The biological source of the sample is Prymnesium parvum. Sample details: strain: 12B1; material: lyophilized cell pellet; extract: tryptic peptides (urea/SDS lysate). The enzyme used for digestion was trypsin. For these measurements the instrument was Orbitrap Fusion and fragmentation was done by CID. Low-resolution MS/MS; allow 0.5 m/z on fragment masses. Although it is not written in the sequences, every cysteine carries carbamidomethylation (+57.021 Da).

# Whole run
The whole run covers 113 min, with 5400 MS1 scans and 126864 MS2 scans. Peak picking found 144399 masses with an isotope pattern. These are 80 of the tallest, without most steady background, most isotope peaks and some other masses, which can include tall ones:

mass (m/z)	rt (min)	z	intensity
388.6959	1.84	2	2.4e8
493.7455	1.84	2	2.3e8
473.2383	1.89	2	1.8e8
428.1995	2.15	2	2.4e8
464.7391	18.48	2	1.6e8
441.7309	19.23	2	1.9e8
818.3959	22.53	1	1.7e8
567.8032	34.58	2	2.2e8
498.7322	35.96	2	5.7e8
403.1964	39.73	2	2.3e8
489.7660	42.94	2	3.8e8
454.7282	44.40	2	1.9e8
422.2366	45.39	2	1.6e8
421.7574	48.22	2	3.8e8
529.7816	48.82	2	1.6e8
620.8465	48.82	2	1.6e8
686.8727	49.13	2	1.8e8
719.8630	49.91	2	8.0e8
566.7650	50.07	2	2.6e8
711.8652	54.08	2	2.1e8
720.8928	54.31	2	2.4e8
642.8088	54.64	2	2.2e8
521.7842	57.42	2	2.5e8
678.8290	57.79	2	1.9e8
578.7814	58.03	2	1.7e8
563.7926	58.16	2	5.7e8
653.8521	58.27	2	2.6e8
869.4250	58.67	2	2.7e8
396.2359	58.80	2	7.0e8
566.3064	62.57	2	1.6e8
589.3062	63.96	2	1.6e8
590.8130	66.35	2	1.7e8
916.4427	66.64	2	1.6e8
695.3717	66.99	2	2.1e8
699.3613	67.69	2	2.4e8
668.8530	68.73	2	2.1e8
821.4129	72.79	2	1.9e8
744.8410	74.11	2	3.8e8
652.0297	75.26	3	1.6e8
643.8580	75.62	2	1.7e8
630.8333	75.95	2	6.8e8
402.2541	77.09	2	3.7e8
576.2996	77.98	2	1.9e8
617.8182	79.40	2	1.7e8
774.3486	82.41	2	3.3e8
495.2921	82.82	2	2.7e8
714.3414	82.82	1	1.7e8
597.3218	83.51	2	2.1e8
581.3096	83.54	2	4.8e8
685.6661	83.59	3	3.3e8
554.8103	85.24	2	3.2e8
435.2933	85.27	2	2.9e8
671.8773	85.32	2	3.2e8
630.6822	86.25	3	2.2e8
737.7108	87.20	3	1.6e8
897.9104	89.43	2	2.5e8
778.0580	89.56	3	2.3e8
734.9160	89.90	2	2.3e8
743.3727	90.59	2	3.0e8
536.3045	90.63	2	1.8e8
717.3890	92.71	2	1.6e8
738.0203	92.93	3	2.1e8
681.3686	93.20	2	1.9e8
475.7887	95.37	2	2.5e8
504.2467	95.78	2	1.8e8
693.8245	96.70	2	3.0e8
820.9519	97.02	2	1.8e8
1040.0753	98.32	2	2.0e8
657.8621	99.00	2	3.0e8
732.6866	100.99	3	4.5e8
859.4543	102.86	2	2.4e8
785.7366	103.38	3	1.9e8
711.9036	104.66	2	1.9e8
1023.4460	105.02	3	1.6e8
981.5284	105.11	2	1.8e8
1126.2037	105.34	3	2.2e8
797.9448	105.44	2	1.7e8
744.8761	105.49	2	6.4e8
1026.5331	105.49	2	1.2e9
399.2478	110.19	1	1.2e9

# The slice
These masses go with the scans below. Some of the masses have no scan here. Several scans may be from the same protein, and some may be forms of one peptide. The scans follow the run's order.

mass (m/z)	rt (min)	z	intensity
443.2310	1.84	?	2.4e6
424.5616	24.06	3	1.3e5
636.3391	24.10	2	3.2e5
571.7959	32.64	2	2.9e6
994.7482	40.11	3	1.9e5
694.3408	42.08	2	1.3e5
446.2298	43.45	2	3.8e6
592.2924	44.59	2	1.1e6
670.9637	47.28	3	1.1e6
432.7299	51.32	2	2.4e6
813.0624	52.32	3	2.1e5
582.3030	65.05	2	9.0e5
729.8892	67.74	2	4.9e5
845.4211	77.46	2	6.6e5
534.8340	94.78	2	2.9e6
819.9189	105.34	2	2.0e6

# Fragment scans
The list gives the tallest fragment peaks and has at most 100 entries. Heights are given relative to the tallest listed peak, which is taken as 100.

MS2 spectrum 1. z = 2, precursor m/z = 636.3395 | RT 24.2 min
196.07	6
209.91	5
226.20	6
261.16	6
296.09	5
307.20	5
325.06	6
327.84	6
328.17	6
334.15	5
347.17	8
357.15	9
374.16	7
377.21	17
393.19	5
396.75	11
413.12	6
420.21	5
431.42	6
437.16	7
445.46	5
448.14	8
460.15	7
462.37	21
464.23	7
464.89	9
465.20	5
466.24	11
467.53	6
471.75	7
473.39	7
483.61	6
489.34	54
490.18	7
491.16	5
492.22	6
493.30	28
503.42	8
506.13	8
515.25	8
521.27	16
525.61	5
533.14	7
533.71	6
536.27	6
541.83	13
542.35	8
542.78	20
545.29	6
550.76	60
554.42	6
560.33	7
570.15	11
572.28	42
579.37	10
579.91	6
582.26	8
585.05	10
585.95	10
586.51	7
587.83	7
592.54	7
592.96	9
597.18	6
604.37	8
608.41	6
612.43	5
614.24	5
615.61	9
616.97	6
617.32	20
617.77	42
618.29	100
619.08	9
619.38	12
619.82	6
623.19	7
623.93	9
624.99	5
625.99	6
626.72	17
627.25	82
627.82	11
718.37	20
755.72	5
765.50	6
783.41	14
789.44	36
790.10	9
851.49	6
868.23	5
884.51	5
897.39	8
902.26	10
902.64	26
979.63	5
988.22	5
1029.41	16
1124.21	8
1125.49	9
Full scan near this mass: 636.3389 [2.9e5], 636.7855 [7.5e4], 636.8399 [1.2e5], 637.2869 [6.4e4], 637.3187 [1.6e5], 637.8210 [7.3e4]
What each peak is: y2+ = 261.16 | y4+ = 489.34 | y5+ = 617.32 | y6+ = 718.37 | y7+ = 789.44 | y8+ = 902.64 | y10++ = 550.76 | b8+ = 783.41 | b11+ = 1125.49 | y3-H2O+ = 374.16 | y8-H2O+ = 884.51 | b5-NH3+ = 466.24 | b6-H2O+ = 536.27 | b8-H2O+ = 765.50 | precursor-H2O++ = 627.25 | y4+ M+1 = 490.18
Best match: GNPTLATKPMNK - secure, 99%
Protein: Magnesium transporter (AB1Y20_006718, A0AB34J1L0)

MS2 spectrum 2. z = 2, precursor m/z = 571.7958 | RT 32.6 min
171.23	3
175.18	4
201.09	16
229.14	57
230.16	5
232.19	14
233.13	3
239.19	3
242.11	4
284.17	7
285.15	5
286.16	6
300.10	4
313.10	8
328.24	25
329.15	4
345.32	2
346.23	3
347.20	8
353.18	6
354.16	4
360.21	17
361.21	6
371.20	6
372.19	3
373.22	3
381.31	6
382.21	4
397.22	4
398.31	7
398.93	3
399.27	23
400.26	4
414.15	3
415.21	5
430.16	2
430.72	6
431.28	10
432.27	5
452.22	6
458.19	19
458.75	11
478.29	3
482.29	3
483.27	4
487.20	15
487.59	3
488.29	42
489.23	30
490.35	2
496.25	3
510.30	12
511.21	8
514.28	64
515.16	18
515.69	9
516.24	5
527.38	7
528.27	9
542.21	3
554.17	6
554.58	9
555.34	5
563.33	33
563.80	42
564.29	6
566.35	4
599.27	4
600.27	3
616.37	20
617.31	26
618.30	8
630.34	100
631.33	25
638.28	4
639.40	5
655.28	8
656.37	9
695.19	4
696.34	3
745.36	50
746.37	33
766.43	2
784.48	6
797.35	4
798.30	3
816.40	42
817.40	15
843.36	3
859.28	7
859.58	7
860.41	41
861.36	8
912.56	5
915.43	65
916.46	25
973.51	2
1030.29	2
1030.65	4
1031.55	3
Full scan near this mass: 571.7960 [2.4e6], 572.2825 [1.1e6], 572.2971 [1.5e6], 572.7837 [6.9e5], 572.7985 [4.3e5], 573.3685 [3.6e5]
What each peak is: y1+ = 175.18 | y2+ = 232.19 | y3+ = 360.21 | y4+ = 431.28 | y5+ = 488.29 | y6+ = 616.37 | y7+ = 745.36 | b2+ = 171.23 | b3+ = 284.17 | b4+ = 398.31 | b5+ = 527.38 | b6+ = 655.28 | y6-NH3+ = 599.27 | b4-NH3+ = 381.31 | b5-NH3+ = 510.30 | b8-NH3+ = 766.43
Best match: IGINEQGAQGR - secure, 99%
Protein: Uncharacterized protein (AB1Y20_003340, A0AB34JDD2)

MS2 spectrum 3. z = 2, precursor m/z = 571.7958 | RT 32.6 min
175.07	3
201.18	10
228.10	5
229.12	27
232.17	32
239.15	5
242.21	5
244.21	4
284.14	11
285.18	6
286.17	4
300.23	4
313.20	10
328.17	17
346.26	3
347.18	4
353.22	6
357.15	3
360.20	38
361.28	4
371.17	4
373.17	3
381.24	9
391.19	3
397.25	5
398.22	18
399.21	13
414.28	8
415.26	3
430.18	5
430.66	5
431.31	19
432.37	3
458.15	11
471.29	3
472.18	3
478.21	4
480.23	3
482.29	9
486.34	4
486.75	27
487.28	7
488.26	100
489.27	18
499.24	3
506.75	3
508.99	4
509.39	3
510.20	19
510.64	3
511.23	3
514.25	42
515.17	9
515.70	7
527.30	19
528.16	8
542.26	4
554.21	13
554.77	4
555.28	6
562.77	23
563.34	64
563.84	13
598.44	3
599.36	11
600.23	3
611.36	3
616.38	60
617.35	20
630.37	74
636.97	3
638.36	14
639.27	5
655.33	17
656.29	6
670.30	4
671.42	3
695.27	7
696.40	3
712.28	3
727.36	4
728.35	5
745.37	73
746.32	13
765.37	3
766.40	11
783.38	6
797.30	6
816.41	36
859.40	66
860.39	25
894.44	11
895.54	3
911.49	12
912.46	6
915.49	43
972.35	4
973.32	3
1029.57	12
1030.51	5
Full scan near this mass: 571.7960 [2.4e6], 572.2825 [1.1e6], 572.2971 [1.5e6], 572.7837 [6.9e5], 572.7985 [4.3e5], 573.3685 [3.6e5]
Same precursor as scan 2 and at about the same time. Shared peaks include scan 2's b6+, y1+, y2+, y3+, y4+, y5+, y6+ and y7+.
What each peak is: y1+ = 175.07 | y2+ = 232.17 | y3+ = 360.20 | y4+ = 431.31 | y5+ = 488.26 | y6+ = 616.38 | y7+ = 745.37 | y8+ = 859.40 | y9++ = 486.75 | y10+ = 1029.57 | b3+ = 284.14 | b4+ = 398.22 | b5+ = 527.30 | b6+ = 655.33 | b7+ = 712.28 | b8+ = 783.38 | b9+ = 911.49 | y4-NH3+ = 414.28 | y5-NH3+ = 471.29 | y7-H2O+ = 727.36 | y7-NH3+ = 728.35 | b4-NH3+ = 381.24 | b5-NH3+ = 510.20 | b6-NH3+ = 638.36 | b7-NH3+ = 695.27 | b8-H2O+ = 765.37 | b8-NH3+ = 766.40 | b9-NH3+ = 894.44 | precursor-H2O++ = 562.77 | y3+ M+1 = 361.28 | y4-NH3+ M+1 = 415.26 | y4+ M+1 = 432.37 | y5+ M+1 = 489.27 | b5+ M+1 = 528.16 | y6+ M+1 = 617.35 | b6-NH3+ M+1 = 639.27 | b6+ M+1 = 656.29 | b7-NH3+ M+1 = 696.40 | y7+ M+1 = 746.32 | y8+ M+1 = 860.39 | b9-NH3+ M+1 = 895.54 | b9+ M+1 = 912.46 | y10+ M+1 = 1030.51
Best match: IGINEQGAQGR - secure, 99%
Protein: Uncharacterized protein (AB1Y20_003340, A0AB34JDD2)

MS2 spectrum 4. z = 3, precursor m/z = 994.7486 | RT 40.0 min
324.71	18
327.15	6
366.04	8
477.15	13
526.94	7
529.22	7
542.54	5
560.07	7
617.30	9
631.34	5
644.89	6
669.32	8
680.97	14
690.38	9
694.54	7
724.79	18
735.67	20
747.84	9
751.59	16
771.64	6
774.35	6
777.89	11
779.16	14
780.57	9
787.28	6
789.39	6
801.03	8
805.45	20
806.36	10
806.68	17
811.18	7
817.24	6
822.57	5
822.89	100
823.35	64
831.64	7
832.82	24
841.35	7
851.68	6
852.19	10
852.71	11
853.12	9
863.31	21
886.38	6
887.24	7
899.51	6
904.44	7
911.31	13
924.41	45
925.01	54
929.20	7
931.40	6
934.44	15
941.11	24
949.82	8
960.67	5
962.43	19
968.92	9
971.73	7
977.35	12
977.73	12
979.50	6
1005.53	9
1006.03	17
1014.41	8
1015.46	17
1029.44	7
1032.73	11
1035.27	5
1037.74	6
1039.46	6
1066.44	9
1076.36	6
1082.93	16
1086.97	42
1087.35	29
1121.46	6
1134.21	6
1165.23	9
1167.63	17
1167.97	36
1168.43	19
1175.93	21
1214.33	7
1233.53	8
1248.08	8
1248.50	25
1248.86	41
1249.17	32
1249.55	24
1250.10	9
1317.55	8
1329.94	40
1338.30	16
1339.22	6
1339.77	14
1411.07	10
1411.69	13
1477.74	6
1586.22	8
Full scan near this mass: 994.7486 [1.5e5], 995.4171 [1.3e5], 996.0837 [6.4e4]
What each peak is: no assignments
Best match: not identified

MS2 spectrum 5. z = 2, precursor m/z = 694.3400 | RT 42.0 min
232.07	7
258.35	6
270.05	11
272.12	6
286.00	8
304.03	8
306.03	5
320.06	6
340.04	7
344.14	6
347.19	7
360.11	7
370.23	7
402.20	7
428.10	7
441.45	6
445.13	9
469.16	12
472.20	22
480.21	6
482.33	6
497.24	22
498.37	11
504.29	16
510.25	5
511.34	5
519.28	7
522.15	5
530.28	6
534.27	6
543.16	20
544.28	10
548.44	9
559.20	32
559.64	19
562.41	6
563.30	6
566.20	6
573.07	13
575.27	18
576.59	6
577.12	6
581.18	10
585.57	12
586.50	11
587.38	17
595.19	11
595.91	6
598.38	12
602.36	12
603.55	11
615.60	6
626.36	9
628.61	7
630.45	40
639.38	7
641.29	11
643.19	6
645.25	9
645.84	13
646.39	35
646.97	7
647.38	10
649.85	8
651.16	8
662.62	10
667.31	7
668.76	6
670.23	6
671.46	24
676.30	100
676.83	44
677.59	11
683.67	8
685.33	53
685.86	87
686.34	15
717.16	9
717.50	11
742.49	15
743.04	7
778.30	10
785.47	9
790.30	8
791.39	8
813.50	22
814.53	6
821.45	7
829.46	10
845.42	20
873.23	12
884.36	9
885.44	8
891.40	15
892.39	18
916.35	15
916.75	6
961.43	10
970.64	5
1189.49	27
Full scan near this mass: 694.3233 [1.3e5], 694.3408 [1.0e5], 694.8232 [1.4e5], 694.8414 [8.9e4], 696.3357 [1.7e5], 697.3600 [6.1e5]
What each peak is: y2+ = 232.07 | y3+ = 347.19 | y5+ = 559.20 | y6+ = 646.39 | y8+ = 790.30 | y9+ = 891.40 | y12+ = 1189.49 | b3+ = 270.05 | b5+ = 497.24 | b6+ = 598.38 | b8+ = 742.49 | b9+ = 829.46 | y4-NH3+ = 445.13 | b5-NH3+ = 480.21 | b6-NH3+ = 581.18 | b7-H2O+ = 667.31 | a5+ = 469.16
Best match: VVANLTSGSPDDGR - secure, 99%
Protein: 6-phosphogluconate dehydrogenase NADP-binding domain-containing protein (AB1Y20_020157, A0AB34JXA8)

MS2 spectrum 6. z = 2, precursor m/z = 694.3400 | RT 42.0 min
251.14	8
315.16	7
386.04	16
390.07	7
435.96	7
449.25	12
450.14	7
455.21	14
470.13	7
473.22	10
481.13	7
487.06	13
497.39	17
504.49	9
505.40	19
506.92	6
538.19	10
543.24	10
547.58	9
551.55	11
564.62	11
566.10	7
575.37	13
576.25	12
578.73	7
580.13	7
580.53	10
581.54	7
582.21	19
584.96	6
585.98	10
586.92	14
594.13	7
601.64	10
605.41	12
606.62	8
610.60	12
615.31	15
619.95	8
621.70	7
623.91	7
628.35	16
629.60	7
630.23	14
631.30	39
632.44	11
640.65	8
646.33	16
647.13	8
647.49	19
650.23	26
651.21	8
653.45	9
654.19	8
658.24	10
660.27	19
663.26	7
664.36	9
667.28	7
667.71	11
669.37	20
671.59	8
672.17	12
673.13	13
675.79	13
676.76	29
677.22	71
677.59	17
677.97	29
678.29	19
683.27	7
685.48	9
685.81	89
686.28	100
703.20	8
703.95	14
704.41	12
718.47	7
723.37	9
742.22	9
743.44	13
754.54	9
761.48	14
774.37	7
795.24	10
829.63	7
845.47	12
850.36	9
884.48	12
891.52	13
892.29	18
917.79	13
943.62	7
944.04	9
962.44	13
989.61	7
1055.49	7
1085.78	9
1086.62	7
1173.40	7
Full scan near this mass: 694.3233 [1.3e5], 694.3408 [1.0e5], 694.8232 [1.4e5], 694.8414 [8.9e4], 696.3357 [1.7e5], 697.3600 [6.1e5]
The same precursor as scan 5 and at about the same time. The peaks in common include scan 5's b5+, b9+, y6+ and y9+.
What each peak is: y6+ = 646.33 | y7+ = 703.20 | y9+ = 891.52 | b5+ = 497.39 | b9+ = 829.63 | y6-H2O+ = 628.35 | b6-H2O+ = 580.53 | precursor-H2O++ = 685.81 | y6+ M+1 = 647.13
Best match: VVANLTSGSPDDGR - probable, 90%
Protein: 6-phosphogluconate dehydrogenase NADP-binding domain-containing protein (AB1Y20_020157, A0AB34JXA8)

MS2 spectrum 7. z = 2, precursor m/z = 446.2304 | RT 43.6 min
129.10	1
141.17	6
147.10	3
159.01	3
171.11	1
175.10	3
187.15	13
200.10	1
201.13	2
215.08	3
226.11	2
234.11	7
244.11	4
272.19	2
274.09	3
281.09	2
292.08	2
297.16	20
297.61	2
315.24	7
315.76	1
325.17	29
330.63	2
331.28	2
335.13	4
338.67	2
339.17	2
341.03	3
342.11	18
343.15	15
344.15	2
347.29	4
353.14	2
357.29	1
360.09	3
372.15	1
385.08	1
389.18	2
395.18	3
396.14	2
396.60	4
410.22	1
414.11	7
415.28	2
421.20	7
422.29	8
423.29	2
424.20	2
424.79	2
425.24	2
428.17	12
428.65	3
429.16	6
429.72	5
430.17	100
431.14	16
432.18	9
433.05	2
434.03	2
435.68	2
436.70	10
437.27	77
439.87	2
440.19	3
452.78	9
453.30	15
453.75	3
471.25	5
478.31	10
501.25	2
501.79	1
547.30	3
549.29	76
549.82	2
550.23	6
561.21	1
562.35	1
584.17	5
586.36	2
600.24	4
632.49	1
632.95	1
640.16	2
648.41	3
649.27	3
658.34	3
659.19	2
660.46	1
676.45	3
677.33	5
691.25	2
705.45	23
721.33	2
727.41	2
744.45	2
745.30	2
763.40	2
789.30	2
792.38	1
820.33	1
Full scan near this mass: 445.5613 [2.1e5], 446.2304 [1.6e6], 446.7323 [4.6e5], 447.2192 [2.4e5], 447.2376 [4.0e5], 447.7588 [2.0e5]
What each peak is: y1+ = 147.10 | y2+ = 234.11 | y3+ = 347.29 | y4+ = 478.31 | y5+ = 549.29 | y6+ = 648.41 | y7+ = 705.45 | b2+ = 187.15 | b3+ = 244.11 | b5+ = 414.11 | b7+ = 658.34 | b8+ = 745.30 | b4-H2O+ = 325.17 | a2+ = 159.01 | precursor-H2O++ = 437.27 | b5+ M+1 = 415.28 | b7+ M+1 = 659.19
Best match: ADGVAMLSK - secure, 99%
Protein: Uncharacterized protein (AB1Y20_003340, A0AB34JDD2)

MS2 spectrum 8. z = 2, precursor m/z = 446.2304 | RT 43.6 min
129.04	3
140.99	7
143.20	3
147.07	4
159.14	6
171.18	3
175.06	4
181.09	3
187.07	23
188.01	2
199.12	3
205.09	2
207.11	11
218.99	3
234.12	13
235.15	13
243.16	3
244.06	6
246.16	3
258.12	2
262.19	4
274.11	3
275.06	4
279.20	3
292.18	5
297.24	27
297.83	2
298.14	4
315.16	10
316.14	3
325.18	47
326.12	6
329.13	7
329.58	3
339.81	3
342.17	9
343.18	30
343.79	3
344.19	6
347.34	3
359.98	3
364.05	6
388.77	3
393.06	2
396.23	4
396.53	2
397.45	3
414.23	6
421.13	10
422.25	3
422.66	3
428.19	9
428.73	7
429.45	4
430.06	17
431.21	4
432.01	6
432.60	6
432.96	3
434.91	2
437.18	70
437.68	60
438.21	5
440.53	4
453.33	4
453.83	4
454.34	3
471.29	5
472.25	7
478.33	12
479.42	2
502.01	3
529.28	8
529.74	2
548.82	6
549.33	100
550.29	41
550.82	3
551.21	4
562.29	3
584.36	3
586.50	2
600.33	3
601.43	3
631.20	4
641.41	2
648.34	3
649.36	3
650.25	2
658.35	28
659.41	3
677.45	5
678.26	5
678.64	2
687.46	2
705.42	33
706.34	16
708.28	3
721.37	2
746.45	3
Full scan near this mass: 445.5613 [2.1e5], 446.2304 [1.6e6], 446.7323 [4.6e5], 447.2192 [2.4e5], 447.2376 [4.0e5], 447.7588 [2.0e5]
The same precursor as scan 7 and at about the same time. Shared peaks include scan 7's b7+, y1+, y2+, y3+, y4+, y5+, y6+ and y7+.
What each peak is: y1+ = 147.07 | y2+ = 234.12 | y3+ = 347.34 | y4+ = 478.33 | y5+ = 549.33 | y6+ = 648.34 | y7+ = 705.42 | b2+ = 187.07 | b3+ = 244.06 | b4+ = 343.18 | b5+ = 414.23 | b7+ = 658.35 | b5-H2O+ = 396.23 | a2+ = 159.14 | a4+ = 315.16 | b4-H2O+ or y6++ = 325.18 | precursor-H2O++ = 437.18 | y4+ M+1 = 479.42 | y5+ M+1 = 550.29 | b7+ M+1 = 659.41 | y7+ M+1 = 706.34
Best match: ADGVAMLSK - secure, 99%
Protein: Uncharacterized protein (AB1Y20_003340, A0AB34JDD2)

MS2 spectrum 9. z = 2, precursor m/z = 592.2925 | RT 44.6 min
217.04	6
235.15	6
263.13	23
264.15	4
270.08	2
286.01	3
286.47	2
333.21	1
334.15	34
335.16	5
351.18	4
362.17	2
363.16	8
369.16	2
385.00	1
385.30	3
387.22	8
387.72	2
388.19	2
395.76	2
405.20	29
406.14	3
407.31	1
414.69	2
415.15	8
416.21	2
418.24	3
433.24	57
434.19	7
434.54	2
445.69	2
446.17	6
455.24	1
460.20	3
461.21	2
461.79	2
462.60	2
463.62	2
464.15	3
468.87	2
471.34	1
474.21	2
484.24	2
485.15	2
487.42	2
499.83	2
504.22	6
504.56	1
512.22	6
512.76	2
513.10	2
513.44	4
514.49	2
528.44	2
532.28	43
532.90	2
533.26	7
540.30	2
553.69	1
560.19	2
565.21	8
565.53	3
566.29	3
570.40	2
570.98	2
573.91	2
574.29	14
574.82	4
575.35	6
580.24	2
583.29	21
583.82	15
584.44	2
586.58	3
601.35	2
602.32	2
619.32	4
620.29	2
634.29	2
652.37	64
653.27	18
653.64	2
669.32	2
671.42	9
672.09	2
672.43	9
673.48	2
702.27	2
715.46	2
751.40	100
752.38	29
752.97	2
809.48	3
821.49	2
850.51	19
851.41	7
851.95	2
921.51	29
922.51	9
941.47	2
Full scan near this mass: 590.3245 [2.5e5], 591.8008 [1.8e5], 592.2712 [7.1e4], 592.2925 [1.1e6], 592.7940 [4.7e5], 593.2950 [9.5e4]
What each peak is: y3+ = 363.16 | y4+ = 464.15 | y5+ = 565.21 | y6+ = 652.37 | y7+ = 751.40 | y8+ = 850.51 | y9+ = 921.51 | b2+ = 263.13 | b3+ = 334.15 | b4+ = 433.24 | b5+ = 532.28 | b6+ = 619.32 | b8+ = 821.49 | b4-H2O+ = 415.15 | b6-H2O+ = 601.35 | a2+ = 235.15 | a4+ = 405.20 | precursor-H2O++ = 583.29 | b4+ M+1 = 434.19 | b6+ M+1 = 620.29 | y6+ M+1 = 653.27 | y7+ M+1 = 752.38 | y8+ M+1 = 851.41 | y9+ M+1 = 922.51
Best match: FDAVVSTTSEK - secure, 99%
Protein: Nitrate/nitrite transporter (AB1Y20_018069, A0AB34JQH5)

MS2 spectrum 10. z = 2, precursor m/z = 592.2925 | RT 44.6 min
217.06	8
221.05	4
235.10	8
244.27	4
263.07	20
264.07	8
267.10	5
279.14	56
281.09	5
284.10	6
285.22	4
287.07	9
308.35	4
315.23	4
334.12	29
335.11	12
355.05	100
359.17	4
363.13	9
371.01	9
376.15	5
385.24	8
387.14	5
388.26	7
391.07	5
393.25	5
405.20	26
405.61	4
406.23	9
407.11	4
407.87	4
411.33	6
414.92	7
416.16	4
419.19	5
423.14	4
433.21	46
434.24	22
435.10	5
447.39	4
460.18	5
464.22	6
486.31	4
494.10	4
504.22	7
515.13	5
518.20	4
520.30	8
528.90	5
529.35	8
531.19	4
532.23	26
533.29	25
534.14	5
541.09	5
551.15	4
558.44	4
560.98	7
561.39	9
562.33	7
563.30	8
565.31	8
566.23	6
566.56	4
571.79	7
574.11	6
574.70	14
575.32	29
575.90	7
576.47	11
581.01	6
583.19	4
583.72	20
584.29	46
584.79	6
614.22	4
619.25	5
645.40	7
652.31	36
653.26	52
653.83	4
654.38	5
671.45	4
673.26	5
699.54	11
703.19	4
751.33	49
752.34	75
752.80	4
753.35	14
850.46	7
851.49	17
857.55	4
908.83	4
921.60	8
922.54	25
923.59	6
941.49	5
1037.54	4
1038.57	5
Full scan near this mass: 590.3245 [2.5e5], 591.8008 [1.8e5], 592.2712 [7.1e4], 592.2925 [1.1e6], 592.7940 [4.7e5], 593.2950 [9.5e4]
The same precursor as scan 9 and at about the same time. Shared peaks include scan 9's b6+, y3+, y4+, y5+, y6+, y7+, y8+ and y9+.
What each peak is: y3+ = 363.13 | y4+ = 464.22 | y5+ = 565.31 | y6+ = 652.31 | y7+ = 751.33 | y8+ = 850.46 | y9+ = 921.60 | b2+ = 263.07 | b3+ = 334.12 | b4+ = 433.21 | b5+ = 532.23 | b6+ = 619.25 | b10+ = 1037.54 | a2+ = 235.10 | a4+ = 405.20
Best match: FDAVVSTTSEK - secure, 99%
Protein: Nitrate/nitrite transporter (AB1Y20_018069, A0AB34JQH5)

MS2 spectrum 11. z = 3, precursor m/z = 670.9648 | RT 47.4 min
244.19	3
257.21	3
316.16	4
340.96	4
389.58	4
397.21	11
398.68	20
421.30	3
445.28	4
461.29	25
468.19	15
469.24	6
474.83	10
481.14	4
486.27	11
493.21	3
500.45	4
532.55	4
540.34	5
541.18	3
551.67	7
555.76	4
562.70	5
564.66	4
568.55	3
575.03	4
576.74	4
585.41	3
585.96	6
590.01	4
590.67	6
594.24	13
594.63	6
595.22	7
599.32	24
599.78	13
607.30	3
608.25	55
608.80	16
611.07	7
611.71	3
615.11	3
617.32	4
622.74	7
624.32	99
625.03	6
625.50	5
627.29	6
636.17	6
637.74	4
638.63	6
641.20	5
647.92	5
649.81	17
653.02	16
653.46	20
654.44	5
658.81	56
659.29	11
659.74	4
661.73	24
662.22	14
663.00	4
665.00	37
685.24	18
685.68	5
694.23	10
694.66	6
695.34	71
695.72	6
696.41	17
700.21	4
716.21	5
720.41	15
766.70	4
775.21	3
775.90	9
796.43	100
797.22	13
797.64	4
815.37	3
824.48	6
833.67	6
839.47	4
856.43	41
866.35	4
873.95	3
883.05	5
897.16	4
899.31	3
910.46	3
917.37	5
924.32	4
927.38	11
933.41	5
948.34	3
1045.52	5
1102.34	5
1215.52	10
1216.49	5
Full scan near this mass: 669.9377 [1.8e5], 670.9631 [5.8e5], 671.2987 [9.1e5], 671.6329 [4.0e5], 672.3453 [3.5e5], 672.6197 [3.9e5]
What each peak is: y4+ = 461.29 | y5+ = 624.32 | y6+ = 695.34 | y7+ = 796.43 | y7++ = 398.68 | b3+ = 244.19 | b7+ = 700.21 | b8+ = 815.37 | b10+ = 1045.52 | b11+ = 1102.34 | b12+ = 1215.52 | b12++ = 608.25 | b13++ = 658.81 | b14++ = 694.23 | b15++ = 775.90 | y9-H2O++ = 474.83 | b13-H2O++ = 649.81 | b14-H2O++ = 685.24 | precursor-H2O+++ = 665.00 | b12+ M+1 = 1216.49
Best match: GADQKAEDDDGLTAYDQAK - secure, 99%
Protein: Uncharacterized protein (AB1Y20_003340, A0AB34JDD2)

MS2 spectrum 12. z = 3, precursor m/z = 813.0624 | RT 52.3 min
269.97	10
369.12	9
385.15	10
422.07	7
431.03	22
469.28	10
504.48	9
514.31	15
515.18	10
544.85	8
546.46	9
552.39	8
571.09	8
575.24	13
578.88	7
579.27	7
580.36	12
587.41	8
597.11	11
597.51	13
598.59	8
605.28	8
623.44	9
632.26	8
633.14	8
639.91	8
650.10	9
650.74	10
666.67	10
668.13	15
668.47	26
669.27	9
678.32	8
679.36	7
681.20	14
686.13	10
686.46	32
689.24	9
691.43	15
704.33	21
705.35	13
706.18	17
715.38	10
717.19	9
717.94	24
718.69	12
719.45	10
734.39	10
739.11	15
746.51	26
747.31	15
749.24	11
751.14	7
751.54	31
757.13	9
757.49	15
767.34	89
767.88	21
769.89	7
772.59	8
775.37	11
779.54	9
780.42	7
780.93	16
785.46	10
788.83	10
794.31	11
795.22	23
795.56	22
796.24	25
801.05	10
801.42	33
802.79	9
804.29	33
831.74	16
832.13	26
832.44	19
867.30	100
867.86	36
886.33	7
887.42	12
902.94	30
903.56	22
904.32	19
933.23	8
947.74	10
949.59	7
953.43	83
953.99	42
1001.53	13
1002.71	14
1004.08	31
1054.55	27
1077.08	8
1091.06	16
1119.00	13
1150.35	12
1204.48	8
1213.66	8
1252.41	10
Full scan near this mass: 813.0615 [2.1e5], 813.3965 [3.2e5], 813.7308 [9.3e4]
What each peak is: y5+ = 514.31 | y12++ = 575.24 | y13++ = 639.91 | y15++ = 718.69 | y16++ = 767.34 | y17++ = 832.13 | y18++ = 867.30 | y18+++ = 578.88 | y19++ = 902.94 | y20++ = 953.43 | y21++ = 1004.08 | y22++ = 1054.55 | y23++ = 1119.00 | b4+ = 431.03 | b6+ = 633.14 | b7+ = 704.33 | b8+ = 775.37 | b10+ = 1001.53 | b12++ = 580.36 | b9-H2O+ = 886.33 | a6+ = 605.28
Best match: TVETTTAAEPSAEGAHLEAGAQPAK - secure, 99%
Protein: ubiquitinyl hydrolase 1 (AB1Y20_003881, A0AB34J7J5)

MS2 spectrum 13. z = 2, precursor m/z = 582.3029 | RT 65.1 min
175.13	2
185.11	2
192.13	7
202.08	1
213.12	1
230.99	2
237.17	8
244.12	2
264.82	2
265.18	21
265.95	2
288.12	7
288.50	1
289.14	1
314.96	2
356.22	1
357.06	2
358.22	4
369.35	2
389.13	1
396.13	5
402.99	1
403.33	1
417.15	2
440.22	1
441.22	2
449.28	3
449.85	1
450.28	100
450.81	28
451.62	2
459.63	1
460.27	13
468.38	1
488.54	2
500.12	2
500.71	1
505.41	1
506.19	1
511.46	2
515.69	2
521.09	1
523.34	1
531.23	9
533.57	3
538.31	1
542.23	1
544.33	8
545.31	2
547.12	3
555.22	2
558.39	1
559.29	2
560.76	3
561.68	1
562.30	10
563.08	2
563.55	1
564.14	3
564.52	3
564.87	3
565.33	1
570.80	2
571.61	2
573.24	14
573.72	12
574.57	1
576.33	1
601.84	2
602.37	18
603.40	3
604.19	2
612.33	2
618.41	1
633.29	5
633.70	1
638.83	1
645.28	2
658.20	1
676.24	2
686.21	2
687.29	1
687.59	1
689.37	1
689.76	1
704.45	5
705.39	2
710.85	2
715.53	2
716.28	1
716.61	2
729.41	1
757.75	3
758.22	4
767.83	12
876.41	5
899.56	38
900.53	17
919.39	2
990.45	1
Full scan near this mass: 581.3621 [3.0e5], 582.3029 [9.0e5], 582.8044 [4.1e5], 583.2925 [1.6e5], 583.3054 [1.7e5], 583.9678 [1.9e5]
What each peak is: y2+ = 288.12 | y4+ = 460.27 | y5+ = 531.23 | y6+ = 602.37 | y7++ = 358.22 | y9+ = 899.56 | y9++ = 450.28 | b2+ = 265.18 | b4+ = 449.28 | b5+ = 562.30 | b6+ = 633.29 | b7+ = 704.45 | b9+ = 876.41 | b5-H2O+ = 544.33 | a2+ = 237.17 | precursor-H2O++ = 573.24 | b5-H2O+ M+1 = 545.31 | y6+ M+1 = 603.40 | b7+ M+1 = 705.39 | y9+ M+1 = 900.53
Best match: YTPSLAAGDLR - secure, 99%
Protein: GDP-fucose protein O-fucosyltransferase 2 (AB1Y20_000320, A0AB34K4A2)

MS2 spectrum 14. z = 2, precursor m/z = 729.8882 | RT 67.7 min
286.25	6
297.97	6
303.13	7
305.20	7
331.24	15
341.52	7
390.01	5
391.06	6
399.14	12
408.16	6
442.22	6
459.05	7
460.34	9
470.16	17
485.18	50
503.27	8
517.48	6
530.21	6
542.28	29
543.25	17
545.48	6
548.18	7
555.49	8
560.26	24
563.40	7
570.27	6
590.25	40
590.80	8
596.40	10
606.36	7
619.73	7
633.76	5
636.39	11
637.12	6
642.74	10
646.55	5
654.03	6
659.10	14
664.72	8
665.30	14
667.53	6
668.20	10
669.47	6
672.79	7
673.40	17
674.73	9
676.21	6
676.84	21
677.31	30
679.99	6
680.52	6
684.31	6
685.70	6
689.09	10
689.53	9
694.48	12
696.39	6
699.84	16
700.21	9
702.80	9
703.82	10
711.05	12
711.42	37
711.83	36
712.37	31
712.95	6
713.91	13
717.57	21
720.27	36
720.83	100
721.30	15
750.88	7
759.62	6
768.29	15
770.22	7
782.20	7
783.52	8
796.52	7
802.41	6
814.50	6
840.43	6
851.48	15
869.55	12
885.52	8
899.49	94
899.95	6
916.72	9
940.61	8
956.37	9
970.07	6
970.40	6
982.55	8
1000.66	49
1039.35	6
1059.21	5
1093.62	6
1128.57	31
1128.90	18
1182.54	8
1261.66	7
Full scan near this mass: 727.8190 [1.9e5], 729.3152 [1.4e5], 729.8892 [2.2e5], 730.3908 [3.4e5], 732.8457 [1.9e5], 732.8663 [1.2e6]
What each peak is: y4+ = 503.27 | y5+ = 590.25 | y6+ = 689.53 | y7+ = 802.41 | y8+ = 899.49 | y9+ = 1000.66 | y10+ = 1128.57 | b4+ = 331.24 | b6+ = 560.26 | b9+ = 869.55 | b10+ = 956.37 | y9-H2O+ = 982.55 | b5-NH3+ = 442.22 | b6-H2O+ = 542.28 | b9-H2O+ = 851.48 | a4+ = 303.13 | precursor-H2O++ = 720.83
Best match: SSGVQTPIVSLNEK - secure, 99%
Protein: 2-oxoisovalerate dehydrogenase subunit alpha (AB1Y20_023650, A0AB34JGZ3)

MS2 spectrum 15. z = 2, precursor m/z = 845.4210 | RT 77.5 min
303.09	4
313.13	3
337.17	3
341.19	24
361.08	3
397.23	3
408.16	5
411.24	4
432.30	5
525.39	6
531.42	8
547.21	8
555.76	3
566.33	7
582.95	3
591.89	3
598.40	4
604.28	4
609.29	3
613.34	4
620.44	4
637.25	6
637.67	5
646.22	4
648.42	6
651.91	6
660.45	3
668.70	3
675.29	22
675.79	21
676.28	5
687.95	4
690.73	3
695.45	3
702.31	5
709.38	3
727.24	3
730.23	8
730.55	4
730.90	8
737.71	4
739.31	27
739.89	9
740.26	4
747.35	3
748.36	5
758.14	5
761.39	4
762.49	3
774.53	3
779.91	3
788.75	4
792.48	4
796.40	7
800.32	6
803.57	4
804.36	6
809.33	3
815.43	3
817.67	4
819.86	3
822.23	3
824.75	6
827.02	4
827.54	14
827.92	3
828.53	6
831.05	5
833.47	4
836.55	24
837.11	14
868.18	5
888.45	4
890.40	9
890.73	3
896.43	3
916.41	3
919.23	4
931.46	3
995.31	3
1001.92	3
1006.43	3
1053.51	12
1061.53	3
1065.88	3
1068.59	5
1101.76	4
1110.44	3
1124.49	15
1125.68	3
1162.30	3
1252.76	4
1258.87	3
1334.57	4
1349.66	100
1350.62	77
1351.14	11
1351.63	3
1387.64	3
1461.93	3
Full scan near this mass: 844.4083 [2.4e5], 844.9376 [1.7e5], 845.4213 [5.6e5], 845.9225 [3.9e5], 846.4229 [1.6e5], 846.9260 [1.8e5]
What each peak is: y3+ = 303.09 | y4+ = 432.30 | y5+ = 547.21 | y6+ = 660.45 | y7+ = 761.39 | y8+ = 890.40 | y9+ = 1053.51 | y10+ = 1124.49 | y13+ = 1349.66 | y13++ = 675.29 | y14++ = 739.31 | b3+ = 341.19 | b6+ = 566.33 | b7+ = 637.25 | b8+ = 800.32 | b13+ = 1387.64 | a3+ = 313.13 | a7+ = 609.29 | precursor-H2O++ = 836.55 | y13+ M+1 = 1350.62
Best match: IVQPGAAYETLDEAGR - secure, 99%
Protein: Uncharacterized protein (AB1Y20_002718, A0AB34JA53)

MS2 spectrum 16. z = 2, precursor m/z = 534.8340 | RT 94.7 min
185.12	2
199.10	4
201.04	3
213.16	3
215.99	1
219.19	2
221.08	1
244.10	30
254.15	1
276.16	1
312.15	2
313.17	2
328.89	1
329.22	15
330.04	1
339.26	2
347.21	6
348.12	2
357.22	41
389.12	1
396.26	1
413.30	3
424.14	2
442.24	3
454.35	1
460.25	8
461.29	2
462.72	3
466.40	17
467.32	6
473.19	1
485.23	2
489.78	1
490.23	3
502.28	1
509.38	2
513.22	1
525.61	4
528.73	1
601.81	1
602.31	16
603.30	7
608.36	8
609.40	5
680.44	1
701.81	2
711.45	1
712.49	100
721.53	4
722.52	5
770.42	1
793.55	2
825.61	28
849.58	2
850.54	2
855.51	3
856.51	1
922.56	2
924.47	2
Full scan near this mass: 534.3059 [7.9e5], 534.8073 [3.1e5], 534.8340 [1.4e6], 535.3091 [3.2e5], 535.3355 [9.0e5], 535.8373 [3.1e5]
What each peak is: y6+ = 712.49 | y7+ = 825.61 | y7++ = 413.30 | b3+ = 244.10 | b4+ = 357.22 | a4+ = 329.22
Best match: SGVIPLLLEK - secure, 99%
Protein: Uncharacterized protein (AB1Y20_003340, A0AB34JDD2)

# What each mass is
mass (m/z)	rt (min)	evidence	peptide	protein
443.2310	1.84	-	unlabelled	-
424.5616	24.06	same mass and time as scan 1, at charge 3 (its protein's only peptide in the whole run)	GNPTLATKPMNK	Magnesium transporter (A0AB34J1L0) (rests on one peptide)
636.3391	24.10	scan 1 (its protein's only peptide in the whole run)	GNPTLATKPMNK	Magnesium transporter (A0AB34J1L0) (rests on one peptide)
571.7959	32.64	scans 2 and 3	IGINEQGAQGR	Uncharacterized protein (A0AB34JDD2)
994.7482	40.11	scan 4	unlabelled	-
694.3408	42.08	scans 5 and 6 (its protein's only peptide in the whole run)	VVANLTSGSPDDGR	6-phosphogluconate dehydrogenase NADP-binding domain-containing protein (A0AB34JXA8) (rests on one peptide)
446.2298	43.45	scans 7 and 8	ADGVAMLSK	Uncharacterized protein (A0AB34JDD2)
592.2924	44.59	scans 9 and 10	FDAVVSTTSEK	Nitrate/nitrite transporter (A0AB34JQH5)
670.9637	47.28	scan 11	GADQKAEDDDGLTAYDQAK	Uncharacterized protein (A0AB34JDD2)
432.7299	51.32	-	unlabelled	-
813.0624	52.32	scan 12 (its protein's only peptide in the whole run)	TVETTTAAEPSAEGAHLEAGAQPAK	ubiquitinyl hydrolase 1 (A0AB34J7J5) (rests on one peptide)
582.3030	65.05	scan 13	YTPSLAAGDLR	GDP-fucose protein O-fucosyltransferase 2 (A0AB34K4A2)
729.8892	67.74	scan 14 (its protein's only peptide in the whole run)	SSGVQTPIVSLNEK	2-oxoisovalerate dehydrogenase subunit alpha (A0AB34JGZ3) (rests on one peptide)
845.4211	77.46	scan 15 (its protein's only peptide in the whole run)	IVQPGAAYETLDEAGR	Uncharacterized protein (A0AB34JA53) (rests on one peptide)
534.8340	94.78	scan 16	SGVIPLLLEK	Uncharacterized protein (A0AB34JDD2)
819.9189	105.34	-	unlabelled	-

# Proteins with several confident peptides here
- Scans 2, 3, 7, 8, 11 and 16: 4 peptides of Uncharacterized protein (AB1Y20_003340, A0AB34JDD2). These scans cover residues 27-37, 95-103 and 121-149 of its 190 residues.